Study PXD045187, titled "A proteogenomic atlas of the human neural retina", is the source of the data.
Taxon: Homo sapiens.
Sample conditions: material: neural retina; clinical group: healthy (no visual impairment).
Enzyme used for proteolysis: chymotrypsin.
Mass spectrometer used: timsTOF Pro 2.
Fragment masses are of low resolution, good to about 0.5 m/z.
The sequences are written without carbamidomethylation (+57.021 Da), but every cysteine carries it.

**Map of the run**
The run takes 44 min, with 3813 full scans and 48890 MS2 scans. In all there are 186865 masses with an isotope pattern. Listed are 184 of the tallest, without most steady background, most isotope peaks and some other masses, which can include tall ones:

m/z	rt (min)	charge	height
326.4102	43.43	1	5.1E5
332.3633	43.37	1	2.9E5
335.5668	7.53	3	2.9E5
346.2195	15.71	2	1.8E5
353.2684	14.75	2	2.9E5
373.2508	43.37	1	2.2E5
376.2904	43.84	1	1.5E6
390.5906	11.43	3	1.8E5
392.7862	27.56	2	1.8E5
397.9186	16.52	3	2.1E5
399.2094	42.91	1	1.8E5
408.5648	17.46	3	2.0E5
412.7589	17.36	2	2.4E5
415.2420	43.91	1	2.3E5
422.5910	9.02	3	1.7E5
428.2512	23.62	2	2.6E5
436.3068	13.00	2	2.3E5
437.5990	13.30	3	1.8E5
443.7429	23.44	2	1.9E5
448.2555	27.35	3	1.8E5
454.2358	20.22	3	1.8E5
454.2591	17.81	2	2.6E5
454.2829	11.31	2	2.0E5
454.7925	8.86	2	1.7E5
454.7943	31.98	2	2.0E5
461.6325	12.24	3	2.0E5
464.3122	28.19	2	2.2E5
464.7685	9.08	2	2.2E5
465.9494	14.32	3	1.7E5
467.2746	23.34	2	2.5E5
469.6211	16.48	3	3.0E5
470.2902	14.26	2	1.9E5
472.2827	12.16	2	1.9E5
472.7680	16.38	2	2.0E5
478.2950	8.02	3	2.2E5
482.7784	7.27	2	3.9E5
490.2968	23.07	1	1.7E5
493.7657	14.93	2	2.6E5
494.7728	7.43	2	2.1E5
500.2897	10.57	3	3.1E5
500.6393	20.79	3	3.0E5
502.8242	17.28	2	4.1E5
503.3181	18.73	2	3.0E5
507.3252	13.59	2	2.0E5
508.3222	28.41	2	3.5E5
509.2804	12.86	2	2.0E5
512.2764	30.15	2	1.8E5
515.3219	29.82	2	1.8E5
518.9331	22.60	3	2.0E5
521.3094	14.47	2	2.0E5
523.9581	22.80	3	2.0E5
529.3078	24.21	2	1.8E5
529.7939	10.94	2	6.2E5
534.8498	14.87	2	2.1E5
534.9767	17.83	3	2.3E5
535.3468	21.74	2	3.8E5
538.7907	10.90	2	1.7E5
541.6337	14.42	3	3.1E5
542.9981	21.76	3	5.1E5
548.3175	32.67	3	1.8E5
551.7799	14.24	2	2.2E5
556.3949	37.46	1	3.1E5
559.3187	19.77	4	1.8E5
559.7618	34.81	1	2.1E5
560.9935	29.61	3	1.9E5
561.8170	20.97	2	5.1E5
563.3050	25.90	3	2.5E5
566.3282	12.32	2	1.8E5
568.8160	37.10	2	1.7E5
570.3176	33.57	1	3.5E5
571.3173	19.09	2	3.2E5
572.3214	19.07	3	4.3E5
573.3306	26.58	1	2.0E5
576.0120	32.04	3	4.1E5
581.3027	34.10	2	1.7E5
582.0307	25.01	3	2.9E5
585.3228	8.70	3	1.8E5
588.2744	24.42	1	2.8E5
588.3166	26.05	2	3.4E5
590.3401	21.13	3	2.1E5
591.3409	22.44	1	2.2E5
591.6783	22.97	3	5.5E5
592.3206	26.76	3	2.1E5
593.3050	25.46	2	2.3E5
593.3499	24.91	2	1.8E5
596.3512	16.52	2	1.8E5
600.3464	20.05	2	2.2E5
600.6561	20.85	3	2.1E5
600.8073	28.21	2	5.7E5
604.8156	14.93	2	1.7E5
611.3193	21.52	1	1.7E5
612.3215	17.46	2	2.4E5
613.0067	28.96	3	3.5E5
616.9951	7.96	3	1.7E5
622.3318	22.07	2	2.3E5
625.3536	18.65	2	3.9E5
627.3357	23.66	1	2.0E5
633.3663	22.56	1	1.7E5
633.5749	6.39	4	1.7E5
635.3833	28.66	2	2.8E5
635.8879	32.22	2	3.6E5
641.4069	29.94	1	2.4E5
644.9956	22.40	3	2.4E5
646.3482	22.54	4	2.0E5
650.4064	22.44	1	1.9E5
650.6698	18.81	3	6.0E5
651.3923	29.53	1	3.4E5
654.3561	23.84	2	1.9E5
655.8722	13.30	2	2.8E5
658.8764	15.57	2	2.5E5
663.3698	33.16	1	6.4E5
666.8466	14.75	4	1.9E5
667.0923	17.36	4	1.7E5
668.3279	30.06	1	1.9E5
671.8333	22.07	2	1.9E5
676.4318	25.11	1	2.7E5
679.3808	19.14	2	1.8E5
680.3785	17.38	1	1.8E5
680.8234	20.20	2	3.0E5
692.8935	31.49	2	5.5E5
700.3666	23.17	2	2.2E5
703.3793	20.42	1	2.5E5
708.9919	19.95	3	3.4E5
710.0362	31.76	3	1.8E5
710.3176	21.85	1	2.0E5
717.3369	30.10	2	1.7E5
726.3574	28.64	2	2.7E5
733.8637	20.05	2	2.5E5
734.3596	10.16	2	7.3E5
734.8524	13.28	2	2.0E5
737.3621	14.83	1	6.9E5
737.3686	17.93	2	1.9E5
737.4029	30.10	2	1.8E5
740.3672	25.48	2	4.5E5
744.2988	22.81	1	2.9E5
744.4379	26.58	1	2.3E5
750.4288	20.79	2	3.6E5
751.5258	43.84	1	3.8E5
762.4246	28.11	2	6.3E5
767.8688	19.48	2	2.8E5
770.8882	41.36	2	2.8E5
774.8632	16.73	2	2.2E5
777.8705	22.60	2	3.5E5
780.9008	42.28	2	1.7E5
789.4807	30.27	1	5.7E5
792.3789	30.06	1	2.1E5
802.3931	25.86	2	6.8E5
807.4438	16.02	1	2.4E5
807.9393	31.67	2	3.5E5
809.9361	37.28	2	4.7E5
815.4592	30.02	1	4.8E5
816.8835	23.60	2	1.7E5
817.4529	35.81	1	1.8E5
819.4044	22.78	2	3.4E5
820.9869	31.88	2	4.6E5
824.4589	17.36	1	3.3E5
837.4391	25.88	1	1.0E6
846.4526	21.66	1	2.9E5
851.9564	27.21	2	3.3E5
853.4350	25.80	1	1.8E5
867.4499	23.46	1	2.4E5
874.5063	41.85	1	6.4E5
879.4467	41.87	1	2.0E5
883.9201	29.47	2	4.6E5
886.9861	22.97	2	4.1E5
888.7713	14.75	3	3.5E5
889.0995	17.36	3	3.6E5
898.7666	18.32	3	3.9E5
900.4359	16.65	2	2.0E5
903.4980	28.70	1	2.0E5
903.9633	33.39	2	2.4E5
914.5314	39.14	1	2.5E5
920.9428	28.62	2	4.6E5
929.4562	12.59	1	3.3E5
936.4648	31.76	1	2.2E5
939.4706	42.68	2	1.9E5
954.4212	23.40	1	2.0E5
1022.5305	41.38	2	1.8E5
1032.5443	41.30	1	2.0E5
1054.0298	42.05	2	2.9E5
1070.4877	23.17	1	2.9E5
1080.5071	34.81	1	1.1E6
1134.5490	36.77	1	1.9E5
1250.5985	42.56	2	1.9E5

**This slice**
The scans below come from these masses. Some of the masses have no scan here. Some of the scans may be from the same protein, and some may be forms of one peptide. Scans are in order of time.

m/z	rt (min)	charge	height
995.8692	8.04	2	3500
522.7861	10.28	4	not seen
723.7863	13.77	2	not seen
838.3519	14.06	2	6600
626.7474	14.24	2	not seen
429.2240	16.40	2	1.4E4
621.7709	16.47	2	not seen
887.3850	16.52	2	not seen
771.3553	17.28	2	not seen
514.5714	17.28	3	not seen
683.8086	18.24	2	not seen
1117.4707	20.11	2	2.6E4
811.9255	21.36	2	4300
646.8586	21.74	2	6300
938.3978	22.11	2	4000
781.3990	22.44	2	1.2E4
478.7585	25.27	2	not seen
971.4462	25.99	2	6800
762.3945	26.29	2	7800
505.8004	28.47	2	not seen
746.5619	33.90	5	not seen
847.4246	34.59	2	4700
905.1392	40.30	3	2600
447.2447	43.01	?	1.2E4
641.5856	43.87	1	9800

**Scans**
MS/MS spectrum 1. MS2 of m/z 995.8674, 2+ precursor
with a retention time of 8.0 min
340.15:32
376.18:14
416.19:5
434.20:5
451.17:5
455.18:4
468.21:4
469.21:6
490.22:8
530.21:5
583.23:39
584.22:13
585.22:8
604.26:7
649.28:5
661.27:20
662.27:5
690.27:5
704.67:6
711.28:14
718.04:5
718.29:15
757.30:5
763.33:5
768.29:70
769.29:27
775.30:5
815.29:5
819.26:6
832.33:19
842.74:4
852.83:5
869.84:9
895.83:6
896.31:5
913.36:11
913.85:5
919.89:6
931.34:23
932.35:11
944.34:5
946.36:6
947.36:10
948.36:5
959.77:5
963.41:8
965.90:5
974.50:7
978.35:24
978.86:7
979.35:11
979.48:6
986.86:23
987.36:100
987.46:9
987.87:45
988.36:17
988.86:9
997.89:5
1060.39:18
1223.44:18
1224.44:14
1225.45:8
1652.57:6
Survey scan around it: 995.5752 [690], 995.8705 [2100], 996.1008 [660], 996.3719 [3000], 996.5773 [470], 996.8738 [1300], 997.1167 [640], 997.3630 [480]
Peak labels: {"y3 +SSM(+15.99)": 340.15, "y4 +Q": 468.21, "y5 +D": 583.23, "y6 +Q": 711.28, "y7 +G": 768.29, "y8 +Y": 931.34, "b4": 376.18, "b6 +GG": 490.22, "b8 +GG": 604.26, "b9 +G": 661.27, "b10 +G": 718.29, "b11 +G": 775.30, "b12 +G": 832.33, "b14 +GG": 946.36, "b15 +N": 1060.39, "b16 +Y": 1223.44, "y4-NH3": 451.17, "y8-H2O": 913.36, "b5-NH3": 416.19, "b7-NH3": 530.21, "b11-H2O": 757.30, "b12-NH3": 815.29, "a10": 690.27, "precursor-H2O^2": 987.36, "y5 isotope": 584.22, "b9 isotope": 662.27, "y7 isotope": 769.29, "y8 isotope": 932.35, "b16 isotope": 1224.44}
Peptide matches:
1. NSSSGGGGGGGGGGNYGQDQSSM(+15.99), probability 99%
From: RNA-binding protein FUS (FUS, P35637)

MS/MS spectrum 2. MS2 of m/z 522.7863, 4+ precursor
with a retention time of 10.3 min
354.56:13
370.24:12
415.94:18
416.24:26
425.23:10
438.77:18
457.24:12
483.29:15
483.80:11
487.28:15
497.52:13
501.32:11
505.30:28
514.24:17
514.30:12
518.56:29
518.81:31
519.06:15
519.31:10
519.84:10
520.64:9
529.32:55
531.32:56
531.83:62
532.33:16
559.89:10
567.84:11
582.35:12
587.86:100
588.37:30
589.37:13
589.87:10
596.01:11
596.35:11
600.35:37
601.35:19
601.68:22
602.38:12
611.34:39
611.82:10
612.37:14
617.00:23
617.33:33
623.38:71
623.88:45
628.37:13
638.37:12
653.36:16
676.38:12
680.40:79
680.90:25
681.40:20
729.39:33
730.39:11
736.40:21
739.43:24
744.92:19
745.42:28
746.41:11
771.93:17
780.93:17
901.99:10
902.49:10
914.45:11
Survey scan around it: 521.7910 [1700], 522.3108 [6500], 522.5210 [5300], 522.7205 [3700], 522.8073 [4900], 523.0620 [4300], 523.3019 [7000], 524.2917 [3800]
Peak labels: {"y5": 611.34, "y6 +K": 739.43, "y9^2 +GKH": 531.32, "y10^2 +L": 587.86, "y11^2 +A": 623.38, "y12^2 +N": 680.40, "y13^2 +E": 744.92, "b4": 416.24, "b5 +I": 529.32, "b6 +A": 600.35, "b7 +E": 729.39, "b9 +NA": 914.45, "b10^2 +L": 514.30, "b6-H2O": 582.35, "a5": 501.32, "b6 isotope": 601.35, "b7 isotope": 730.39}
Peptide matches:
1. ASKEIAENALGKHKERIGH, probability 99%
From: Heterogeneous nuclear ribonucleoprotein H3 (HNRNPH3, P31942)

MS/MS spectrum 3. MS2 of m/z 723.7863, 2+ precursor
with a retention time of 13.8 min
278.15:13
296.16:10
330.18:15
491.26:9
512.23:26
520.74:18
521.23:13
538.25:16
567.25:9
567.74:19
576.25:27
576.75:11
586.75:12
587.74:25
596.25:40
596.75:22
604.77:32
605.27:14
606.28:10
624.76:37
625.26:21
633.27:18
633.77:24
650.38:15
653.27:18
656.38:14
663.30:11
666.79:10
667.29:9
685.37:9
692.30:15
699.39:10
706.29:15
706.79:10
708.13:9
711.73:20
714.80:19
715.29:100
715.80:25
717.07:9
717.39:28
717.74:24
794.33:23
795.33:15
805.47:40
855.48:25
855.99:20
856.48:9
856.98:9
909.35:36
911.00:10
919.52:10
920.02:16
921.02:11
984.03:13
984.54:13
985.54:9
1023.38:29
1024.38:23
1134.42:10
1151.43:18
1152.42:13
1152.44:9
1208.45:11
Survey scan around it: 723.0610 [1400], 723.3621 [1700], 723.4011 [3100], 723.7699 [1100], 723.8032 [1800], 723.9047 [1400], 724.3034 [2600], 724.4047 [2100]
Peak labels: {"y3 +GGY": 296.16, "y5 +NQ": 538.25, "y6 +D": 653.27, "y12^2": 666.79, "b3 +GGY": 278.15, "b5 +GR": 491.26, "b6 +D": 606.28, "b7 +G": 663.30, "b8 +M": 794.33, "b9 +D": 909.35, "b10 +N": 1023.38, "b11 +Q": 1151.43, "b12 +G": 1208.45, "b12^2": 604.77, "y5-NH3": 521.23, "b11-NH3": 1134.42, "precursor-H2O^2": 714.80, "b10 isotope": 1024.38}
Peptide matches:
1. GGYGRDGMDNQGGY, probability 99%
From: Heterogeneous nuclear ribonucleoprotein H3 (HNRNPH3, P31942)

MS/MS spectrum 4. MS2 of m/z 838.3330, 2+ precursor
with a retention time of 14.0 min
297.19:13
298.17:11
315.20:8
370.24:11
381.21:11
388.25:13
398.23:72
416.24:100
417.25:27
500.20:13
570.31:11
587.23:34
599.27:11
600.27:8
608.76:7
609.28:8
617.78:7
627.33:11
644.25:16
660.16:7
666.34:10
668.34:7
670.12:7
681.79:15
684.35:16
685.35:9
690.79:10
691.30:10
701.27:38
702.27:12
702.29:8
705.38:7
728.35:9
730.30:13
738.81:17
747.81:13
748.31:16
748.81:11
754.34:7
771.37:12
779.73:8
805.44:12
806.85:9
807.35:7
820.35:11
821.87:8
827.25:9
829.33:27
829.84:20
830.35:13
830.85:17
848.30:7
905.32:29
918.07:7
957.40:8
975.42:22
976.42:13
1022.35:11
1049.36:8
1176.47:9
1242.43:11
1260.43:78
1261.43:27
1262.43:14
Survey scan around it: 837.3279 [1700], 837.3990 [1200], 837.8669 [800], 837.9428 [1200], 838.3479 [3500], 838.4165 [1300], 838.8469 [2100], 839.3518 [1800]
Peak labels: {"y5": 500.20, "y6 +S": 587.23, "y7 +G": 644.25, "y8 +G": 701.27, "y9 +M(+15.99)": 848.30, "y10 +G": 905.32, "y12 +GS": 1049.36, "y15 +PGG": 1260.43, "b3 +LNS": 315.20, "b4 +T": 416.24, "b6 +PG": 570.31, "b7 +G": 627.33, "b8 +G": 684.35, "b9 +S": 771.37, "b11 +GM(+15.99)": 975.42, "b14 +GGS": 1176.47, "y15-H2O": 1242.43, "b3-H2O": 297.19, "b4-H2O": 398.23, "b7-H2O": 609.28, "b8-H2O": 666.34, "b9-NH3": 754.34, "b11-H2O": 957.40, "a4": 388.25, "a7": 599.27, "precursor-H2O^2": 829.33, "b4 isotope": 417.25, "b8 isotope": 685.35, "y8 isotope": 702.27, "b11 isotope": 976.42, "y15 isotope": 1261.43}
Peptide matches:
1. LNSTPGGGSGM(+15.99)GGSGM(+15.99)GGY, probability 99%
From: Heterogeneous nuclear ribonucleoprotein H3 (HNRNPH3, P31942)

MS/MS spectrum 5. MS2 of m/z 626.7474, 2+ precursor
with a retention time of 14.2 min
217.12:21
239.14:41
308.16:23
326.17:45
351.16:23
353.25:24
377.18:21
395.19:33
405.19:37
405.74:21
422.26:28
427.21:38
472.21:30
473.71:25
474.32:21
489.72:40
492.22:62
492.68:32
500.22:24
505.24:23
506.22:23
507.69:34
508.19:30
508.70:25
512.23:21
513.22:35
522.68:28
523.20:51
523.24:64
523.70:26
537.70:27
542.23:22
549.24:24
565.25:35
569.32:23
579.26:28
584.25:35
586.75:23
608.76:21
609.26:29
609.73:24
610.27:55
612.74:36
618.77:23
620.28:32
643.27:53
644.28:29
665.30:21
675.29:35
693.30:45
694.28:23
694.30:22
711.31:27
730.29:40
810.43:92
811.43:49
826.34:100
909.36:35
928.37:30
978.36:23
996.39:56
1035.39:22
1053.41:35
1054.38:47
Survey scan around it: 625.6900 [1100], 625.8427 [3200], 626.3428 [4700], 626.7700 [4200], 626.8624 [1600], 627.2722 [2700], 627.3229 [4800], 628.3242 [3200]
Peak labels: {"y2 +GY": 239.14, "y3 +S": 326.17, "y4 +T": 427.21, "y5 +D": 542.23, "y6 +T": 643.27, "y7 +S": 730.29, "b3 +SGY": 308.16, "b4 +S": 395.19, "b5 +Q": 523.24, "b6 +S": 610.27, "b7 +T": 711.31, "b8 +D": 826.34, "y9-NH3": 928.37, "b4-H2O": 377.18, "b5-H2O": 505.24, "b5-NH3": 506.22, "b7-H2O": 693.30, "b9-H2O": 909.36, "b10-H2O": 996.39, "b11-H2O": 1053.41, "y6 isotope": 644.28}
Peptide matches:
1. SGYSQSTDTSGY, probability 99%
From: RNA-binding protein FUS (FUS, P35637)

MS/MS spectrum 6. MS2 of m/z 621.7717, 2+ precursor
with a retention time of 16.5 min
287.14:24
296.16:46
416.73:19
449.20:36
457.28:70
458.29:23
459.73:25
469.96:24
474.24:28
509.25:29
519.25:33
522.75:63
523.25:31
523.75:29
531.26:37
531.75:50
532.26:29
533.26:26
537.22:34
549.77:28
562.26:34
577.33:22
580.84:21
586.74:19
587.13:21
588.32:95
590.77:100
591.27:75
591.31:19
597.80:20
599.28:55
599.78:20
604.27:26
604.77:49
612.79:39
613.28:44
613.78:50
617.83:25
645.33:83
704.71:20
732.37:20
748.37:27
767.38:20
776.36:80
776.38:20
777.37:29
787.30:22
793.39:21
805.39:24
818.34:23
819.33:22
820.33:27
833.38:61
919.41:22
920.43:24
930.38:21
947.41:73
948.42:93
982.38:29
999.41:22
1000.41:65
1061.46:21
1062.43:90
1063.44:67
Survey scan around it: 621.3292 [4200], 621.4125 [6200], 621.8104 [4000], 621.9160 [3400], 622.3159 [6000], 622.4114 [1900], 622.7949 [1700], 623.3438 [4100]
Peak labels: {"y2 +NY": 296.16, "y9": 999.41, "y10^2 +V": 549.77, "b5": 457.28, "b6 +M": 588.32, "b7 +G": 645.33, "b8 +M": 776.36, "b9 +G": 833.38, "b10 +N": 947.41, "b11 +N": 1061.46, "b11^2": 531.26, "y4-H2O": 449.20, "y9-NH3": 982.38, "b10-NH3": 930.38, "a8": 748.37, "a9": 805.39, "a10": 919.41, "precursor-H2O^2": 612.79, "b5 isotope": 458.29}
Peptide matches:
1. GSVGRMGMGNNY, probability 99%
From: Heterogeneous nuclear ribonucleoprotein H3 (HNRNPH3, P31942)

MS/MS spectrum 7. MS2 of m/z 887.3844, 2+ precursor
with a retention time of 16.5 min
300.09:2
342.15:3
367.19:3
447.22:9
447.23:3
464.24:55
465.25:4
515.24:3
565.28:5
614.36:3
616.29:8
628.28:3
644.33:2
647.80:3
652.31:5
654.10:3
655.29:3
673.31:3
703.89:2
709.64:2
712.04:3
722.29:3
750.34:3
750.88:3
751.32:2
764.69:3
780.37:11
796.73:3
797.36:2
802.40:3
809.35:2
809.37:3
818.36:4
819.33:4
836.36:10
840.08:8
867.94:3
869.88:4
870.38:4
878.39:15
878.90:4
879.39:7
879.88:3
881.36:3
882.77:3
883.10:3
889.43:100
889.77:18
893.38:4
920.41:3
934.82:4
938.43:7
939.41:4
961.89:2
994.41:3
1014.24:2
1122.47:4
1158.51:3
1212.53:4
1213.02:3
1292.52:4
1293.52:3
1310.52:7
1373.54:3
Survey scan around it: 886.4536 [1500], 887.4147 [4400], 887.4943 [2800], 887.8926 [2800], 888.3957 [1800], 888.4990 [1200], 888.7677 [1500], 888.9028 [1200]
Peak labels: {"y3 +QGY": 367.19, "y4 +P": 464.24, "y5 +T": 565.28, "y6 +S": 652.31, "y7 +Q": 780.37, "y8 +T": 881.36, "y9 +G": 938.43, "y11 +GY": 1158.51, "y13 +NT": 1373.54, "b5": 515.24, "b6 +T": 616.29, "b7 +G": 673.31, "b8 +Y": 836.36, "b9 +G": 893.38, "b10 +T": 994.41, "b11 +Q": 1122.47, "b13 +ST": 1310.52, "y4-NH3": 447.22, "y9-H2O": 920.41, "b8-H2O": 818.36, "b8-NH3": 819.33, "b13-H2O": 1292.52, "precursor-H2O^2": 878.39, "y4 isotope": 465.25, "y9 isotope": 939.41}
Peptide matches:
1. GQSQNTGYGTQSTPQGY, probability 99%
From: RNA-binding protein FUS (FUS, P35637)

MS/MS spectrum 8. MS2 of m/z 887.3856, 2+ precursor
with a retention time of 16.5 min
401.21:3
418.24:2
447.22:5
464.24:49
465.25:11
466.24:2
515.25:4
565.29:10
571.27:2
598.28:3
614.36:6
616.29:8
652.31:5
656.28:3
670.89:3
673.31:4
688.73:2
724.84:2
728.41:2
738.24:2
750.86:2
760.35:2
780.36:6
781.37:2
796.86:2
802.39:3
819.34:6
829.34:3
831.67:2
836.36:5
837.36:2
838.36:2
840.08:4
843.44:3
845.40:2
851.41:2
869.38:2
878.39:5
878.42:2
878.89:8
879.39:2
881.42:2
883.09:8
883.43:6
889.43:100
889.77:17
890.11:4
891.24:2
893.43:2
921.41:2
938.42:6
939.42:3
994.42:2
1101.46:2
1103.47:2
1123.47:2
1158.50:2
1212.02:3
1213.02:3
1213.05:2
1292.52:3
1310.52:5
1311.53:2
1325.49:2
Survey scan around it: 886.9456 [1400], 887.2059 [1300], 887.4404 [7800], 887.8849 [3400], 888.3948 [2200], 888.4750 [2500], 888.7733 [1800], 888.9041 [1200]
Same precursor as scan 7 and at about the same time. Shared peaks include scan 7's b9, b10, b13, y4, y5, y6, y7 and y9.
Peak labels: {"y4": 464.24, "y5 +T": 565.29, "y6 +S": 652.31, "y7 +Q": 780.36, "y9 +GT": 938.42, "b4": 401.21, "b5 +N": 515.25, "b6 +T": 616.29, "b7 +G": 673.31, "b8 +Y": 836.36, "b9 +G": 893.43, "b10 +T": 994.42, "b13 +QST": 1310.52, "y4-NH3": 447.22, "b6-H2O": 598.28, "b7-NH3": 656.28, "b8-NH3": 819.34, "b13-H2O": 1292.52, "precursor-H2O^2": 878.39, "y4 isotope": 465.25, "y7 isotope": 781.37, "b8 isotope": 837.36, "y9 isotope": 939.42, "b13 isotope": 1311.53}
Peptide matches:
1. GQSQNTGYGTQSTPQGY, probability 99%
From: RNA-binding protein FUS (FUS, P35637)

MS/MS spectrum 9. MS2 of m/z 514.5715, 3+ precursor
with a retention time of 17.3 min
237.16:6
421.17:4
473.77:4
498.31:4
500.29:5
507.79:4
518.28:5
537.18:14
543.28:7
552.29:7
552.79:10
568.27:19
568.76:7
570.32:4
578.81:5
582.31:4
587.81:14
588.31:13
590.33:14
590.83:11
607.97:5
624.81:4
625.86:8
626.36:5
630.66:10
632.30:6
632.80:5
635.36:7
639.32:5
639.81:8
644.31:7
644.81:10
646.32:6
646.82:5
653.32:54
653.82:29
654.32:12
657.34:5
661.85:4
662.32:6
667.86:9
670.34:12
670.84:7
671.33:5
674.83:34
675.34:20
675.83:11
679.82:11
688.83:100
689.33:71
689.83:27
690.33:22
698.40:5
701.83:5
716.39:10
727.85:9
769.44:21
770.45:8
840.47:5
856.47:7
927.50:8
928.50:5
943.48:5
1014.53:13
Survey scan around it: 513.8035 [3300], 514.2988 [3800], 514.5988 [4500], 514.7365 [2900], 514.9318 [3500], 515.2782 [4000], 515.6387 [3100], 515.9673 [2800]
Peak labels: {"y2 +AF": 237.16, "y13^2": 670.34, "y14^2 +D": 727.85, "b5": 537.18, "b11^2": 568.27, "b12^2 +L": 624.81, "b13^2 +G": 653.32, "b14^2 +A": 688.83, "b14-H2O^2": 679.82, "y12^2 or b6-H2O": 590.33}
Peptide matches:
1. SDCSSAKARGDLGAF, probability 99%
From: Peptidyl-prolyl cis-trans isomerase NIMA-interacting 1 (PIN1, Q13526)

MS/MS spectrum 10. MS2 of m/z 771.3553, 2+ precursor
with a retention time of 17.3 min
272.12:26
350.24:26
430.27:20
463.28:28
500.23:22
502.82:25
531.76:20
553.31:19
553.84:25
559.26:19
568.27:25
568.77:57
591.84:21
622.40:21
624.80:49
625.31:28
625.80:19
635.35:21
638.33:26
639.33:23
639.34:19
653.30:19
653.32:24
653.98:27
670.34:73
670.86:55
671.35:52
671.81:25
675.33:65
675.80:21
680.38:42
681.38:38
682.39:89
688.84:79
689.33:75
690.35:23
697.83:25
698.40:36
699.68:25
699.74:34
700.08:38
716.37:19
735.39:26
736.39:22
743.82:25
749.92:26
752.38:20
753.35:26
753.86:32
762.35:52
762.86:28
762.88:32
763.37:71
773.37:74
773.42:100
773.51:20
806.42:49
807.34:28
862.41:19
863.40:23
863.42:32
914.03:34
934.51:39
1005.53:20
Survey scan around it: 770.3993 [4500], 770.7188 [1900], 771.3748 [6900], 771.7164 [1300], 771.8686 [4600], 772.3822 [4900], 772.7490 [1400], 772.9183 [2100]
Peak labels: {"y7": 735.39, "y8 +A": 806.42, "y9 +K": 934.51, "y10 +A": 1005.53, "y13^2 +CSS": 670.34, "precursor-H2O^2": 762.35}
Peptide matches:
1. SDCSSAKARGDLGAF, probability 99%
From: Peptidyl-prolyl cis-trans isomerase NIMA-interacting 1 (PIN1, Q13526)

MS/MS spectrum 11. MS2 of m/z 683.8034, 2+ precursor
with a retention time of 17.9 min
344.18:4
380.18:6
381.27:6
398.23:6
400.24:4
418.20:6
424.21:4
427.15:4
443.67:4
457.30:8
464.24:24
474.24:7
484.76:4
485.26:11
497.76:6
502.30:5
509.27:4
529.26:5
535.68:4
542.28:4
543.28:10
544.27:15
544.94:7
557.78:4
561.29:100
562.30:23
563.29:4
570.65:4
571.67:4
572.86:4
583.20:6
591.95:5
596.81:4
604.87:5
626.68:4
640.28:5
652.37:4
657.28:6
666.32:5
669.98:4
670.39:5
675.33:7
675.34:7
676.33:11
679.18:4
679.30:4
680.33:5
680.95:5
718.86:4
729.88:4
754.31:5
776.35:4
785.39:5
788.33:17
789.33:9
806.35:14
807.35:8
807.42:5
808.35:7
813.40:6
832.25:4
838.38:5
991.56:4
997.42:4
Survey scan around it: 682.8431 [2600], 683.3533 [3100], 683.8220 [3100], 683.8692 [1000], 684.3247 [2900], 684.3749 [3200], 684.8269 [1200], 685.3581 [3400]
Peak labels: {"y4": 464.24, "y5 +P": 561.29, "y7 +YN": 838.38, "b5": 529.26, "b7 +YN": 806.35, "y5-H2O": 543.28, "y5-NH3": 544.27, "b4-H2O": 424.21, "b7-H2O": 788.33, "y5 isotope": 562.30, "b7 isotope": 807.35}
Peptide matches:
1. GQQQSYNPPQGY, probability 90%
From: RNA-binding protein FUS (FUS, P35637)

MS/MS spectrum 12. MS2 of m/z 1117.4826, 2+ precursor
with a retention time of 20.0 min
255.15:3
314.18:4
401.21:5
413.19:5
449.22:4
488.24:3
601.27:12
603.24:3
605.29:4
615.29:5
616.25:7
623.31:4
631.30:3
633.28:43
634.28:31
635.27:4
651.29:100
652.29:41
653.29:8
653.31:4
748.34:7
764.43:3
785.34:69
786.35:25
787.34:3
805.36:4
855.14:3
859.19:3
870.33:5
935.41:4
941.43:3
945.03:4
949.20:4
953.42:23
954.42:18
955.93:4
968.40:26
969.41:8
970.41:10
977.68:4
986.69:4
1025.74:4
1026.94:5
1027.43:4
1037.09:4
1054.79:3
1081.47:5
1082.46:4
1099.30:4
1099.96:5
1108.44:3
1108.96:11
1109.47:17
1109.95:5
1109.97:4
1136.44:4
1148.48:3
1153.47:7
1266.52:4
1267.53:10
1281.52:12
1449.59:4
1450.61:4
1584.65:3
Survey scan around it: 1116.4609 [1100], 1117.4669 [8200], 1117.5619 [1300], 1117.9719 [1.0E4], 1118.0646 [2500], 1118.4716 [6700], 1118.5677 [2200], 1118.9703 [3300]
Peak labels: {"y4": 413.19, "y6 +ST": 601.27, "y8 +PS": 785.34, "y10 +PA": 953.42, "y11 +Q": 1081.47, "y13 +GQ": 1266.52, "b3 +GQQ": 314.18, "b4 +S": 401.21, "b5 +S": 488.24, "b6 +Y": 651.29, "b7 +P": 748.34, "b8 +G": 805.36, "b9 +Y": 968.40, "b11 +GQ": 1153.47, "b12 +Q": 1281.52, "b14 +PA": 1449.59, "y10-H2O": 935.41, "b6-H2O": 633.28, "b11-NH3": 1136.44, "a6": 623.31, "precursor-H2O^2": 1108.44, "b6 isotope": 652.29, "y8 isotope": 786.35, "b9 isotope": 969.41, "y11 isotope": 1082.46, "b14 isotope": 1450.61}
Peptide matches:
1. GQQSSYPGYGQQPAPSSTSGSY, probability 99%
From: RNA-binding protein FUS (FUS, P35637)

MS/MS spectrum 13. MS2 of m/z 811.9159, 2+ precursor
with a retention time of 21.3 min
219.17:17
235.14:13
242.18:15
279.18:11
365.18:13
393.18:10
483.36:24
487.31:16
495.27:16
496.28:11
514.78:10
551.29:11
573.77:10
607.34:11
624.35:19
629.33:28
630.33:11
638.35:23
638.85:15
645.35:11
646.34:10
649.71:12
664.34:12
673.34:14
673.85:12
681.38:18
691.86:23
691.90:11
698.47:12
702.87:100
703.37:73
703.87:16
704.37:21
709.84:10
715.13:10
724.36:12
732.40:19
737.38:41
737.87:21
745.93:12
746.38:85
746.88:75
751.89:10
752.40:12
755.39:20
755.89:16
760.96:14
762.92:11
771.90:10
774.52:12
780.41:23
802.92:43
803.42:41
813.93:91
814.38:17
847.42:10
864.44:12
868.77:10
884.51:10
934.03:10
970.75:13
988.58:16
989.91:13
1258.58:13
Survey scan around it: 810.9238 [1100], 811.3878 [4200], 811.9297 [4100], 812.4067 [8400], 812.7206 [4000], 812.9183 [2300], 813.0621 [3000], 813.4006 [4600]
Peak labels: {"y2 +SL": 219.17, "y4 +FE": 495.27, "b2 +IQ": 242.18, "b4 +KI": 483.36, "b6 +KS": 698.47, "b8 +GE": 884.51, "b12^2": 702.87, "b6-NH3": 681.38, "b11-NH3": 1258.58, "b7-H2O or b13-H2O^2": 737.38, "b13^2 or y13-H2O^2": 746.38, "b7 or y13^2": 755.39, "precursor-H2O^2": 802.92}
Peptide matches:
1. IQKIKSGEEDFESL, probability 99%
From: Peptidyl-prolyl cis-trans isomerase NIMA-interacting 1 (PIN1, Q13526)

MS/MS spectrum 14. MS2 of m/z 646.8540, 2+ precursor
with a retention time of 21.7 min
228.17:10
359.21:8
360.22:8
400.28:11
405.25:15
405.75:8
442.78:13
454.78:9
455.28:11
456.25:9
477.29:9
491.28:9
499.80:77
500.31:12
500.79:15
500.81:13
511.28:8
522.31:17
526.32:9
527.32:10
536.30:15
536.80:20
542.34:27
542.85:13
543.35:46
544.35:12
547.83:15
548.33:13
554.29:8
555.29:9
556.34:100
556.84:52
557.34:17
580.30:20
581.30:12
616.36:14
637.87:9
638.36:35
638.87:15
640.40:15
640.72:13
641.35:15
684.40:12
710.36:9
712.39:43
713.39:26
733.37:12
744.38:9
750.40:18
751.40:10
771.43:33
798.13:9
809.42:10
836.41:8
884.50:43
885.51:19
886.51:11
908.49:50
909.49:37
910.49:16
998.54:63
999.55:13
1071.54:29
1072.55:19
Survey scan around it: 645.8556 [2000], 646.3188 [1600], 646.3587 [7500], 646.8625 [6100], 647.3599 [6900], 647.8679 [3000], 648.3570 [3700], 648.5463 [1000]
Peak labels: {"y4": 522.31, "y6 +PM": 750.40, "b5": 543.35, "b6 +P": 640.40, "b7 +M": 771.43, "b8 +I": 884.50, "b9 +N": 998.54, "b9^2": 499.80, "b10^2 +L": 556.34, "y6-NH3": 733.37, "b5-NH3": 526.32, "precursor-H2O^2": 637.87, "b5 isotope": 544.35, "y6 isotope": 751.40, "b8 isotope": 885.51, "b9 isotope": 999.55}
Peptide matches:
1. KKTGQPMINLY, probability 99%
From: RNA-binding protein FUS (FUS, P35637)

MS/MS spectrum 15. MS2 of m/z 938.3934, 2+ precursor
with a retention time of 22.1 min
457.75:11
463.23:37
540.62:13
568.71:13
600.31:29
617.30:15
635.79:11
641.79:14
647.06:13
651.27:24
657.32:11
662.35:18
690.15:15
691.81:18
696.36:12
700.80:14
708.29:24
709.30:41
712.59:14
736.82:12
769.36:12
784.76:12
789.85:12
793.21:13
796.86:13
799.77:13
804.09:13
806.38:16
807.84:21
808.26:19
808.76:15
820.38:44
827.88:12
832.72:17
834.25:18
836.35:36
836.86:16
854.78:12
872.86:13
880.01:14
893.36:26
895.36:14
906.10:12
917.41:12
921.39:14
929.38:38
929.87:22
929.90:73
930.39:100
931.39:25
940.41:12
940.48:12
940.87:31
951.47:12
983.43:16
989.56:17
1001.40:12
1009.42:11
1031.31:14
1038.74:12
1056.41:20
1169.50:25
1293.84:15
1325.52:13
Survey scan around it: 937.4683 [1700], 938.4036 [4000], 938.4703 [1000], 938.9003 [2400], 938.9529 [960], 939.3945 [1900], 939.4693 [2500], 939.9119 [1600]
Peak labels: {"y5": 463.23, "y7 +GM": 651.27, "y8 +G": 708.29, "y9 +Q": 836.35, "y10 +G": 893.36, "y11 +Y": 1056.41, "b8": 600.31, "b9 +G": 657.32, "b10 +Y": 820.38, "b11 +Y": 983.43, "precursor-H2O^2": 929.38}
Peptide matches:
1. GR(+14.02)GGGGSGGYYGQGGMSGGGW, probability 75%
From: Heterogeneous nuclear ribonucleoprotein H3 (HNRNPH3, P31942), if the peptide is right

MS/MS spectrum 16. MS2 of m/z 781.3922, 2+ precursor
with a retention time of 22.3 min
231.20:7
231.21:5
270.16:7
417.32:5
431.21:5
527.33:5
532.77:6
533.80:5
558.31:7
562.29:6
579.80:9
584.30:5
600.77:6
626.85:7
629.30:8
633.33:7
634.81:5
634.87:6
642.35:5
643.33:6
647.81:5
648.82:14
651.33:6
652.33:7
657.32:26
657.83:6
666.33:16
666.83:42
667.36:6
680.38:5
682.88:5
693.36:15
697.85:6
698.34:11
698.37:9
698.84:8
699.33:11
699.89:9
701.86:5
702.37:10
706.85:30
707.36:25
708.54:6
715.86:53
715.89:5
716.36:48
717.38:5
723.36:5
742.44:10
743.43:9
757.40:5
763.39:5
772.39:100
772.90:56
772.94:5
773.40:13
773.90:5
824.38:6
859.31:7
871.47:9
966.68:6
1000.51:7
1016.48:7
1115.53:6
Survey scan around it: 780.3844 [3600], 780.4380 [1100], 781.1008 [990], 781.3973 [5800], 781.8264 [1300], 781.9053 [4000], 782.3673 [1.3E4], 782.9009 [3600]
Peak labels: {"y2 +VL": 231.20, "y5 +DSE": 562.29, "b5": 629.30, "b6 +I": 742.44, "b7 +E": 871.47, "b8 +E": 1000.51, "b9 +D": 1115.53, "b11^2 +SE": 666.33, "b12^2 +V": 715.86, "precursor-H2O^2": 772.39}
Peptide matches:
1. EWKGKIEEDSEVL, probability 90%
From: Protein CutA (CUTA, O60888)

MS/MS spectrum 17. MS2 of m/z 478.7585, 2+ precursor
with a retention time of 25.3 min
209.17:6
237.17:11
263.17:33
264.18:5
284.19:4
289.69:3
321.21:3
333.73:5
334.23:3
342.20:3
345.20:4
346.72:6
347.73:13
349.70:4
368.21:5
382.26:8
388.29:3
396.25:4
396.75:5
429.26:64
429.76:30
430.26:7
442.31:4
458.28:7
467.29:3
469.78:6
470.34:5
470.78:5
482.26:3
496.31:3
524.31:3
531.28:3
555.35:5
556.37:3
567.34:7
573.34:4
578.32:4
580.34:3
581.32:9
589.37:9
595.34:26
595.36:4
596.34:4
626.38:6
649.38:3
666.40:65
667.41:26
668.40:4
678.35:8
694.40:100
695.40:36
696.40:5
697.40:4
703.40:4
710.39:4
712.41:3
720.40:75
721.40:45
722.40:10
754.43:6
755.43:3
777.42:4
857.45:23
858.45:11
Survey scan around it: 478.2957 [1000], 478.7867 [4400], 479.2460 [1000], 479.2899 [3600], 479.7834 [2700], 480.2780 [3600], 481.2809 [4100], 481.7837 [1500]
Peak labels: {"y2 +PF": 263.17, "y5 +RGL": 589.37, "y6 +M": 720.40, "y7 +H": 857.45, "y7^2": 429.26, "b2 +VH": 237.17, "b3 +M": 368.21, "b4 +R": 524.31, "b5 +G": 581.32, "b6 +L": 694.40, "b6^2": 347.73, "y6-NH3": 703.40, "a2": 209.17, "a4": 496.31, "b6 isotope": 695.40, "y6 isotope": 721.40, "y7 isotope": 858.45}
Peptide matches:
1. VHMRGLPF, probability 99%
From: Heterogeneous nuclear ribonucleoprotein H3 (HNRNPH3, P31942) (or a close relative)

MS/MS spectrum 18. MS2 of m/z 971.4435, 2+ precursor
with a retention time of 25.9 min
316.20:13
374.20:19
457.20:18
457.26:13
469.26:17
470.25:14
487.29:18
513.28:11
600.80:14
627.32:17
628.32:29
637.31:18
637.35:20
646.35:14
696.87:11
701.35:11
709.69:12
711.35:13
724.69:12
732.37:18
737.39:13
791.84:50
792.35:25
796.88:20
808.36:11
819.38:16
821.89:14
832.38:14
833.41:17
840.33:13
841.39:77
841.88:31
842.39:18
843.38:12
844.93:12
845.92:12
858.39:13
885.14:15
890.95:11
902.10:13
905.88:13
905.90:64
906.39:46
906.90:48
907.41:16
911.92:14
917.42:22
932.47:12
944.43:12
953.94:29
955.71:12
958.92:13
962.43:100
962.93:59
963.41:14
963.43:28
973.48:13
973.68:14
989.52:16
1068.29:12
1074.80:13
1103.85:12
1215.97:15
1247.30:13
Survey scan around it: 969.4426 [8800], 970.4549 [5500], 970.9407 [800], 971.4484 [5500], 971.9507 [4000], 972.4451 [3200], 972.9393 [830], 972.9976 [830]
Peak labels: {"b5": 487.29, "b8 +GTS": 732.37, "b11 +GGA": 917.42, "b16^2": 791.84, "b17^2 +V": 841.39, "b5-H2O": 469.26, "b7-H2O": 627.32, "b7-NH3": 628.32, "b18^2 or y18-H2O^2": 905.90, "precursor-H2O^2": 962.43}
Peptide matches:
1. LNSTAGTSGGAYDHSYVEL, probability 90%
From: Heterogeneous nuclear ribonucleoprotein H2 (HNRNPH2, P55795)

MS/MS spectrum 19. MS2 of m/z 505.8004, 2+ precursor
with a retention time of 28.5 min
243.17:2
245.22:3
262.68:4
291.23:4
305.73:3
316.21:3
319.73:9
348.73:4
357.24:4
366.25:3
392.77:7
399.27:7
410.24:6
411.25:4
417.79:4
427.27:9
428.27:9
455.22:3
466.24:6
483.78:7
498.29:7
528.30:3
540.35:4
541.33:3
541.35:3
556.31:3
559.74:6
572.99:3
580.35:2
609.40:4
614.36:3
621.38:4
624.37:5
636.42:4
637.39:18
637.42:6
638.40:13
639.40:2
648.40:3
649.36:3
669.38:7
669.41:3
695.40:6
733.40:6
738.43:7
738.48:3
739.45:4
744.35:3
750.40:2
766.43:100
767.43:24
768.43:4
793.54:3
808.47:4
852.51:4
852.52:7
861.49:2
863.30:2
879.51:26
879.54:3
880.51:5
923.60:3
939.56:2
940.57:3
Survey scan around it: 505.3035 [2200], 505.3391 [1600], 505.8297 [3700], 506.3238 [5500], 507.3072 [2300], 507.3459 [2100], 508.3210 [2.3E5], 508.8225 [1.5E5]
Peak labels: {"y2 +LL": 245.22, "y8": 852.52, "y9 +S": 939.56, "b4": 357.24, "b7 +NPT": 669.38, "b8 +P": 766.43, "b9 +L": 879.51, "y6-H2O": 636.42, "y6-NH3": 637.39, "b9-H2O": 861.49, "b8 isotope": 767.43}
Peptide matches:
1. ASVVNPTPLL, probability 40%
2. ATAQSPLPIL, probability 40%
3. M(+15.99)PTPLLPLL, probability 5%
4. NQAINPKLL, probability 5%
The evidence is split between these peptides.

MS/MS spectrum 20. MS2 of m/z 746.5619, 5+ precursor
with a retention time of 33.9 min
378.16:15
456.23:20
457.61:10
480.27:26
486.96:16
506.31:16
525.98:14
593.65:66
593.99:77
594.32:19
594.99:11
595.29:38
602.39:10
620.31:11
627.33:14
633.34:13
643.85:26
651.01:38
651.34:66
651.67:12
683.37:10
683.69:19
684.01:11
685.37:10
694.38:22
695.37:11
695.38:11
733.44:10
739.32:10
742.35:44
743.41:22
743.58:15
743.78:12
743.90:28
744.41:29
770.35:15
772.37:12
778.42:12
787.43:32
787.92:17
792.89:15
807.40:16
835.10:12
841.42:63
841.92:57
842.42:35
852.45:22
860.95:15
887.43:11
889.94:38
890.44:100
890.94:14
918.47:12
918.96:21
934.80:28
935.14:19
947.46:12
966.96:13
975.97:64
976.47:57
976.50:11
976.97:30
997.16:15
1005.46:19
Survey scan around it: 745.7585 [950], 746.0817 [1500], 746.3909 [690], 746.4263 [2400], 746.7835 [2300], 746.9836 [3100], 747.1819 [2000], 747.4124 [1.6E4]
Peak labels: {"y4": 480.27, "y5 +D": 595.29, "y6 +F": 742.35, "y15^2": 841.42, "y16^2 +P": 889.94, "y17^2 +D": 947.46, "b12^2": 643.85, "b13^2 +T": 694.38, "b14^2 +V": 743.90, "b15^2 +S": 787.43, "b16^2 +F": 860.95, "b17^2 +D": 918.47, "b18^2 +D": 975.97, "b18^3": 651.34, "b7-H2O": 770.35, "y6 isotope": 743.41}
Peptide matches:
1. TDRETGKLKGEATVSFDDPPSAKAAIDWFDGKEF, probability 90%
From: RNA-binding protein FUS (FUS, P35637)

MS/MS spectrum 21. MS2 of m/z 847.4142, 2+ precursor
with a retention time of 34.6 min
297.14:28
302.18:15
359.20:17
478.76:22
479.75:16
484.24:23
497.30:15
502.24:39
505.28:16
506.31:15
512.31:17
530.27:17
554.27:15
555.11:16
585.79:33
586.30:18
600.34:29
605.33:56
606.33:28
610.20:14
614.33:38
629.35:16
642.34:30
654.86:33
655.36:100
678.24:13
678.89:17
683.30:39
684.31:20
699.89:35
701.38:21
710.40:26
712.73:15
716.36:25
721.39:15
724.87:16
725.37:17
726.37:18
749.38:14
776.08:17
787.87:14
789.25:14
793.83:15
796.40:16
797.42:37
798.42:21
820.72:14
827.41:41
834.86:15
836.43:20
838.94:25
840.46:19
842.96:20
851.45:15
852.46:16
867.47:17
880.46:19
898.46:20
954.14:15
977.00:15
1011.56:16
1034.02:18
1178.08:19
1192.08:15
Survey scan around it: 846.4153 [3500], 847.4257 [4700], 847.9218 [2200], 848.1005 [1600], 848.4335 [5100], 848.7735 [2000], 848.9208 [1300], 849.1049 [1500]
Peak labels: {"y2 +DY": 297.14, "y5 +SVA": 554.27, "y6 +E": 683.30, "y7 +I": 796.40, "b8": 797.42, "b9 +T": 898.46, "b10 +I": 1011.56, "b9-H2O": 880.46, "y6 isotope": 684.31, "b8 isotope": 798.42}
Peptide matches:
1. VQGLGENVTIESVADY, probability 80%
From: RNA-binding protein FUS (FUS, P35637), if the peptide is right

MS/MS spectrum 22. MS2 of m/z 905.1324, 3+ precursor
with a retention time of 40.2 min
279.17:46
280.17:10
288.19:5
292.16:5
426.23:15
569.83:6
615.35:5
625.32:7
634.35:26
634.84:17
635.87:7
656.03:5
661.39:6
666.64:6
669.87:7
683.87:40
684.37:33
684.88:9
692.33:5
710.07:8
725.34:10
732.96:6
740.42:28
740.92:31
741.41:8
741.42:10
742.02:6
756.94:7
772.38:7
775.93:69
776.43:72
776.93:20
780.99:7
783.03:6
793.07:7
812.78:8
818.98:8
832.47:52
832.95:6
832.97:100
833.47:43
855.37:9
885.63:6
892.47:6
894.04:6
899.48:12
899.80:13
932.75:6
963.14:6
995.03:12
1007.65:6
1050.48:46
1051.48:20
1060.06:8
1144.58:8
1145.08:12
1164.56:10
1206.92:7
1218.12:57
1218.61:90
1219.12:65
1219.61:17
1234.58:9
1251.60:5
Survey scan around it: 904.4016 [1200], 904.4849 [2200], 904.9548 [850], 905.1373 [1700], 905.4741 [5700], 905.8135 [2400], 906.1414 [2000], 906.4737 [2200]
Peak labels: {"y2 +PY": 279.17, "y3 +F": 426.23, "y6 +QGN": 725.34, "y9 +PVE": 1050.48, "y11 +AL": 1234.58, "b10^2": 569.83, "b11^2 +E": 634.35, "b12^2 +V": 683.87, "b13^2 +I": 740.42, "b14^2 +A": 775.93, "b15^2 +L": 832.47, "b18^2 +PVE": 995.03, "b21^2 +QGN": 1145.08, "b22^2 +F": 1218.61, "b22^3": 812.78, "precursor-H2O^3": 899.48, "y9 isotope": 1051.48}
Peptide matches:
1. VRSVHPYEVAEVIALPVEQGNFPY, probability 90%
From: Protein CutA (CUTA, O60888)

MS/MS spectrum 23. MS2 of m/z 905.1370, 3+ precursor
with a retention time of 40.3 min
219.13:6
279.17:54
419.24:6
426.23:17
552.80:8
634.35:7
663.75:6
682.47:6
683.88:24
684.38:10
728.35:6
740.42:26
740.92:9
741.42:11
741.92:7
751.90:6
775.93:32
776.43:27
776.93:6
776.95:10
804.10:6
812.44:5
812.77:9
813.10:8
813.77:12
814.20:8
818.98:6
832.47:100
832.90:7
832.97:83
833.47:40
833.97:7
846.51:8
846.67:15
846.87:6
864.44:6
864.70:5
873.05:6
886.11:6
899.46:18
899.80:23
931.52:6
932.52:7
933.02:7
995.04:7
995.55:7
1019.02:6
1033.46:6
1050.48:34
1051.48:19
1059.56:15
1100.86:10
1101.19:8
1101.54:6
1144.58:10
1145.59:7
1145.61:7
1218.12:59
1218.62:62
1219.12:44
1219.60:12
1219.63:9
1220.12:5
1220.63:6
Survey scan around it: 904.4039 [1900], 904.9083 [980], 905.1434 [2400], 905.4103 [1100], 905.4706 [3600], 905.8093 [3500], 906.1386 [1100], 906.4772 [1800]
The same precursor as scan 22 and at about the same time. Shared peaks include scan 22's b15^2, b18^2, b21^2, b22^2, b22^3, y2, y3 and y9.
Peak labels: {"y2 +PY": 279.17, "y3 +F": 426.23, "y9": 1050.48, "b11^2": 634.35, "b12^2 +V": 683.88, "b13^2 +I": 740.42, "b14^2 +A": 775.93, "b15^2 +L": 832.47, "b18^2 +PVE": 995.04, "b19^2 +Q": 1059.56, "b21^2 +GN": 1144.58, "b22^2 +F": 1218.62, "b22^3": 812.77, "y9-NH3": 1033.46, "precursor-H2O^3": 899.46, "y9 isotope": 1051.48}
Peptide matches:
1. VRSVHPYEVAEVIALPVEQGNFPY, probability 90%
From: Protein CutA (CUTA, O60888)

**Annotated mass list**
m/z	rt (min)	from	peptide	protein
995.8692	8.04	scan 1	NSSSGGGGGGGGGGNYGQDQSSM(+15.99)	FUS
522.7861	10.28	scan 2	ASKEIAENALGKHKERIGH	HNRNPH3
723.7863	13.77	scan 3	GGYGRDGMDNQGGY	HNRNPH3
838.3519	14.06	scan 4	LNSTPGGGSGM(+15.99)GGSGM(+15.99)GGY	HNRNPH3
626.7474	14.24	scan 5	SGYSQSTDTSGY	FUS
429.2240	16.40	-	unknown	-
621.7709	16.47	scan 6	GSVGRMGMGNNY	HNRNPH3
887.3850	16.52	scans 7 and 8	GQSQNTGYGTQSTPQGY	FUS
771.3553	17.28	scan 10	SDCSSAKARGDLGAF	PIN1
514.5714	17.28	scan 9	SDCSSAKARGDLGAF	PIN1
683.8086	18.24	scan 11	GQQQSYNPPQGY	FUS
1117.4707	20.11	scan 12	GQQSSYPGYGQQPAPSSTSGSY	FUS
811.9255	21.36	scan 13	IQKIKSGEEDFESL	PIN1
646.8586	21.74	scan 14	KKTGQPMINLY	FUS
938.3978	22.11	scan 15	GR(+14.02)GGGGSGGYYGQGGMSGGGW (uncertain)	HNRNPH3, if the peptide is right
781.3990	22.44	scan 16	EWKGKIEEDSEVL	CUTA
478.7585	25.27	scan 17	VHMRGLPF	HNRNPH3 (or a close relative)
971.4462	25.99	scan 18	LNSTAGTSGGAYDHSYVEL	HNRNPH2
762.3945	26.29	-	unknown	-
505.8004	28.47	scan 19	ASVVNPTPLL (only a guess)	-
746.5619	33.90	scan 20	TDRETGKLKGEATVSFDDPPSAKAAIDWFDGKEF	FUS
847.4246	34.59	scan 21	VQGLGENVTIESVADY (uncertain)	FUS, if the peptide is right
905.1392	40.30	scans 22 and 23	VRSVHPYEVAEVIALPVEQGNFPY	CUTA
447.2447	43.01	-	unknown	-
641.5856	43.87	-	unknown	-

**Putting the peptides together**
- Scans 1, 5, 7, 8, 11, 12, 14 and 20: 7 peptides of RNA-binding protein FUS (FUS, P35637). These scans cover residues 39-50, 59-75, 92-113, 144-155, 162-184 and 315-359 of its 526 residues. Scan 21 may belong here too.
- Scans 2, 3, 4, 6 and 17: 5 peptides of Heterogeneous nuclear ribonucleoprotein H3 (HNRNPH3, P31942). These scans cover residues 65-83, 197-204 and 267-308 of its 346 residues. 1 of the peptides could also come from a close relative. Scan 15 may belong here too.
- Scans 9, 10 and 13: 2 peptides of Peptidyl-prolyl cis-trans isomerase NIMA-interacting 1 (PIN1, Q13526). These scans cover residues 93-106 and 111-125 of its 163 residues.
- Scans 16, 22 and 23: 2 peptides of Protein CutA (CUTA, O60888). These scans cover residues 108-120 and 137-160 of its 179 residues.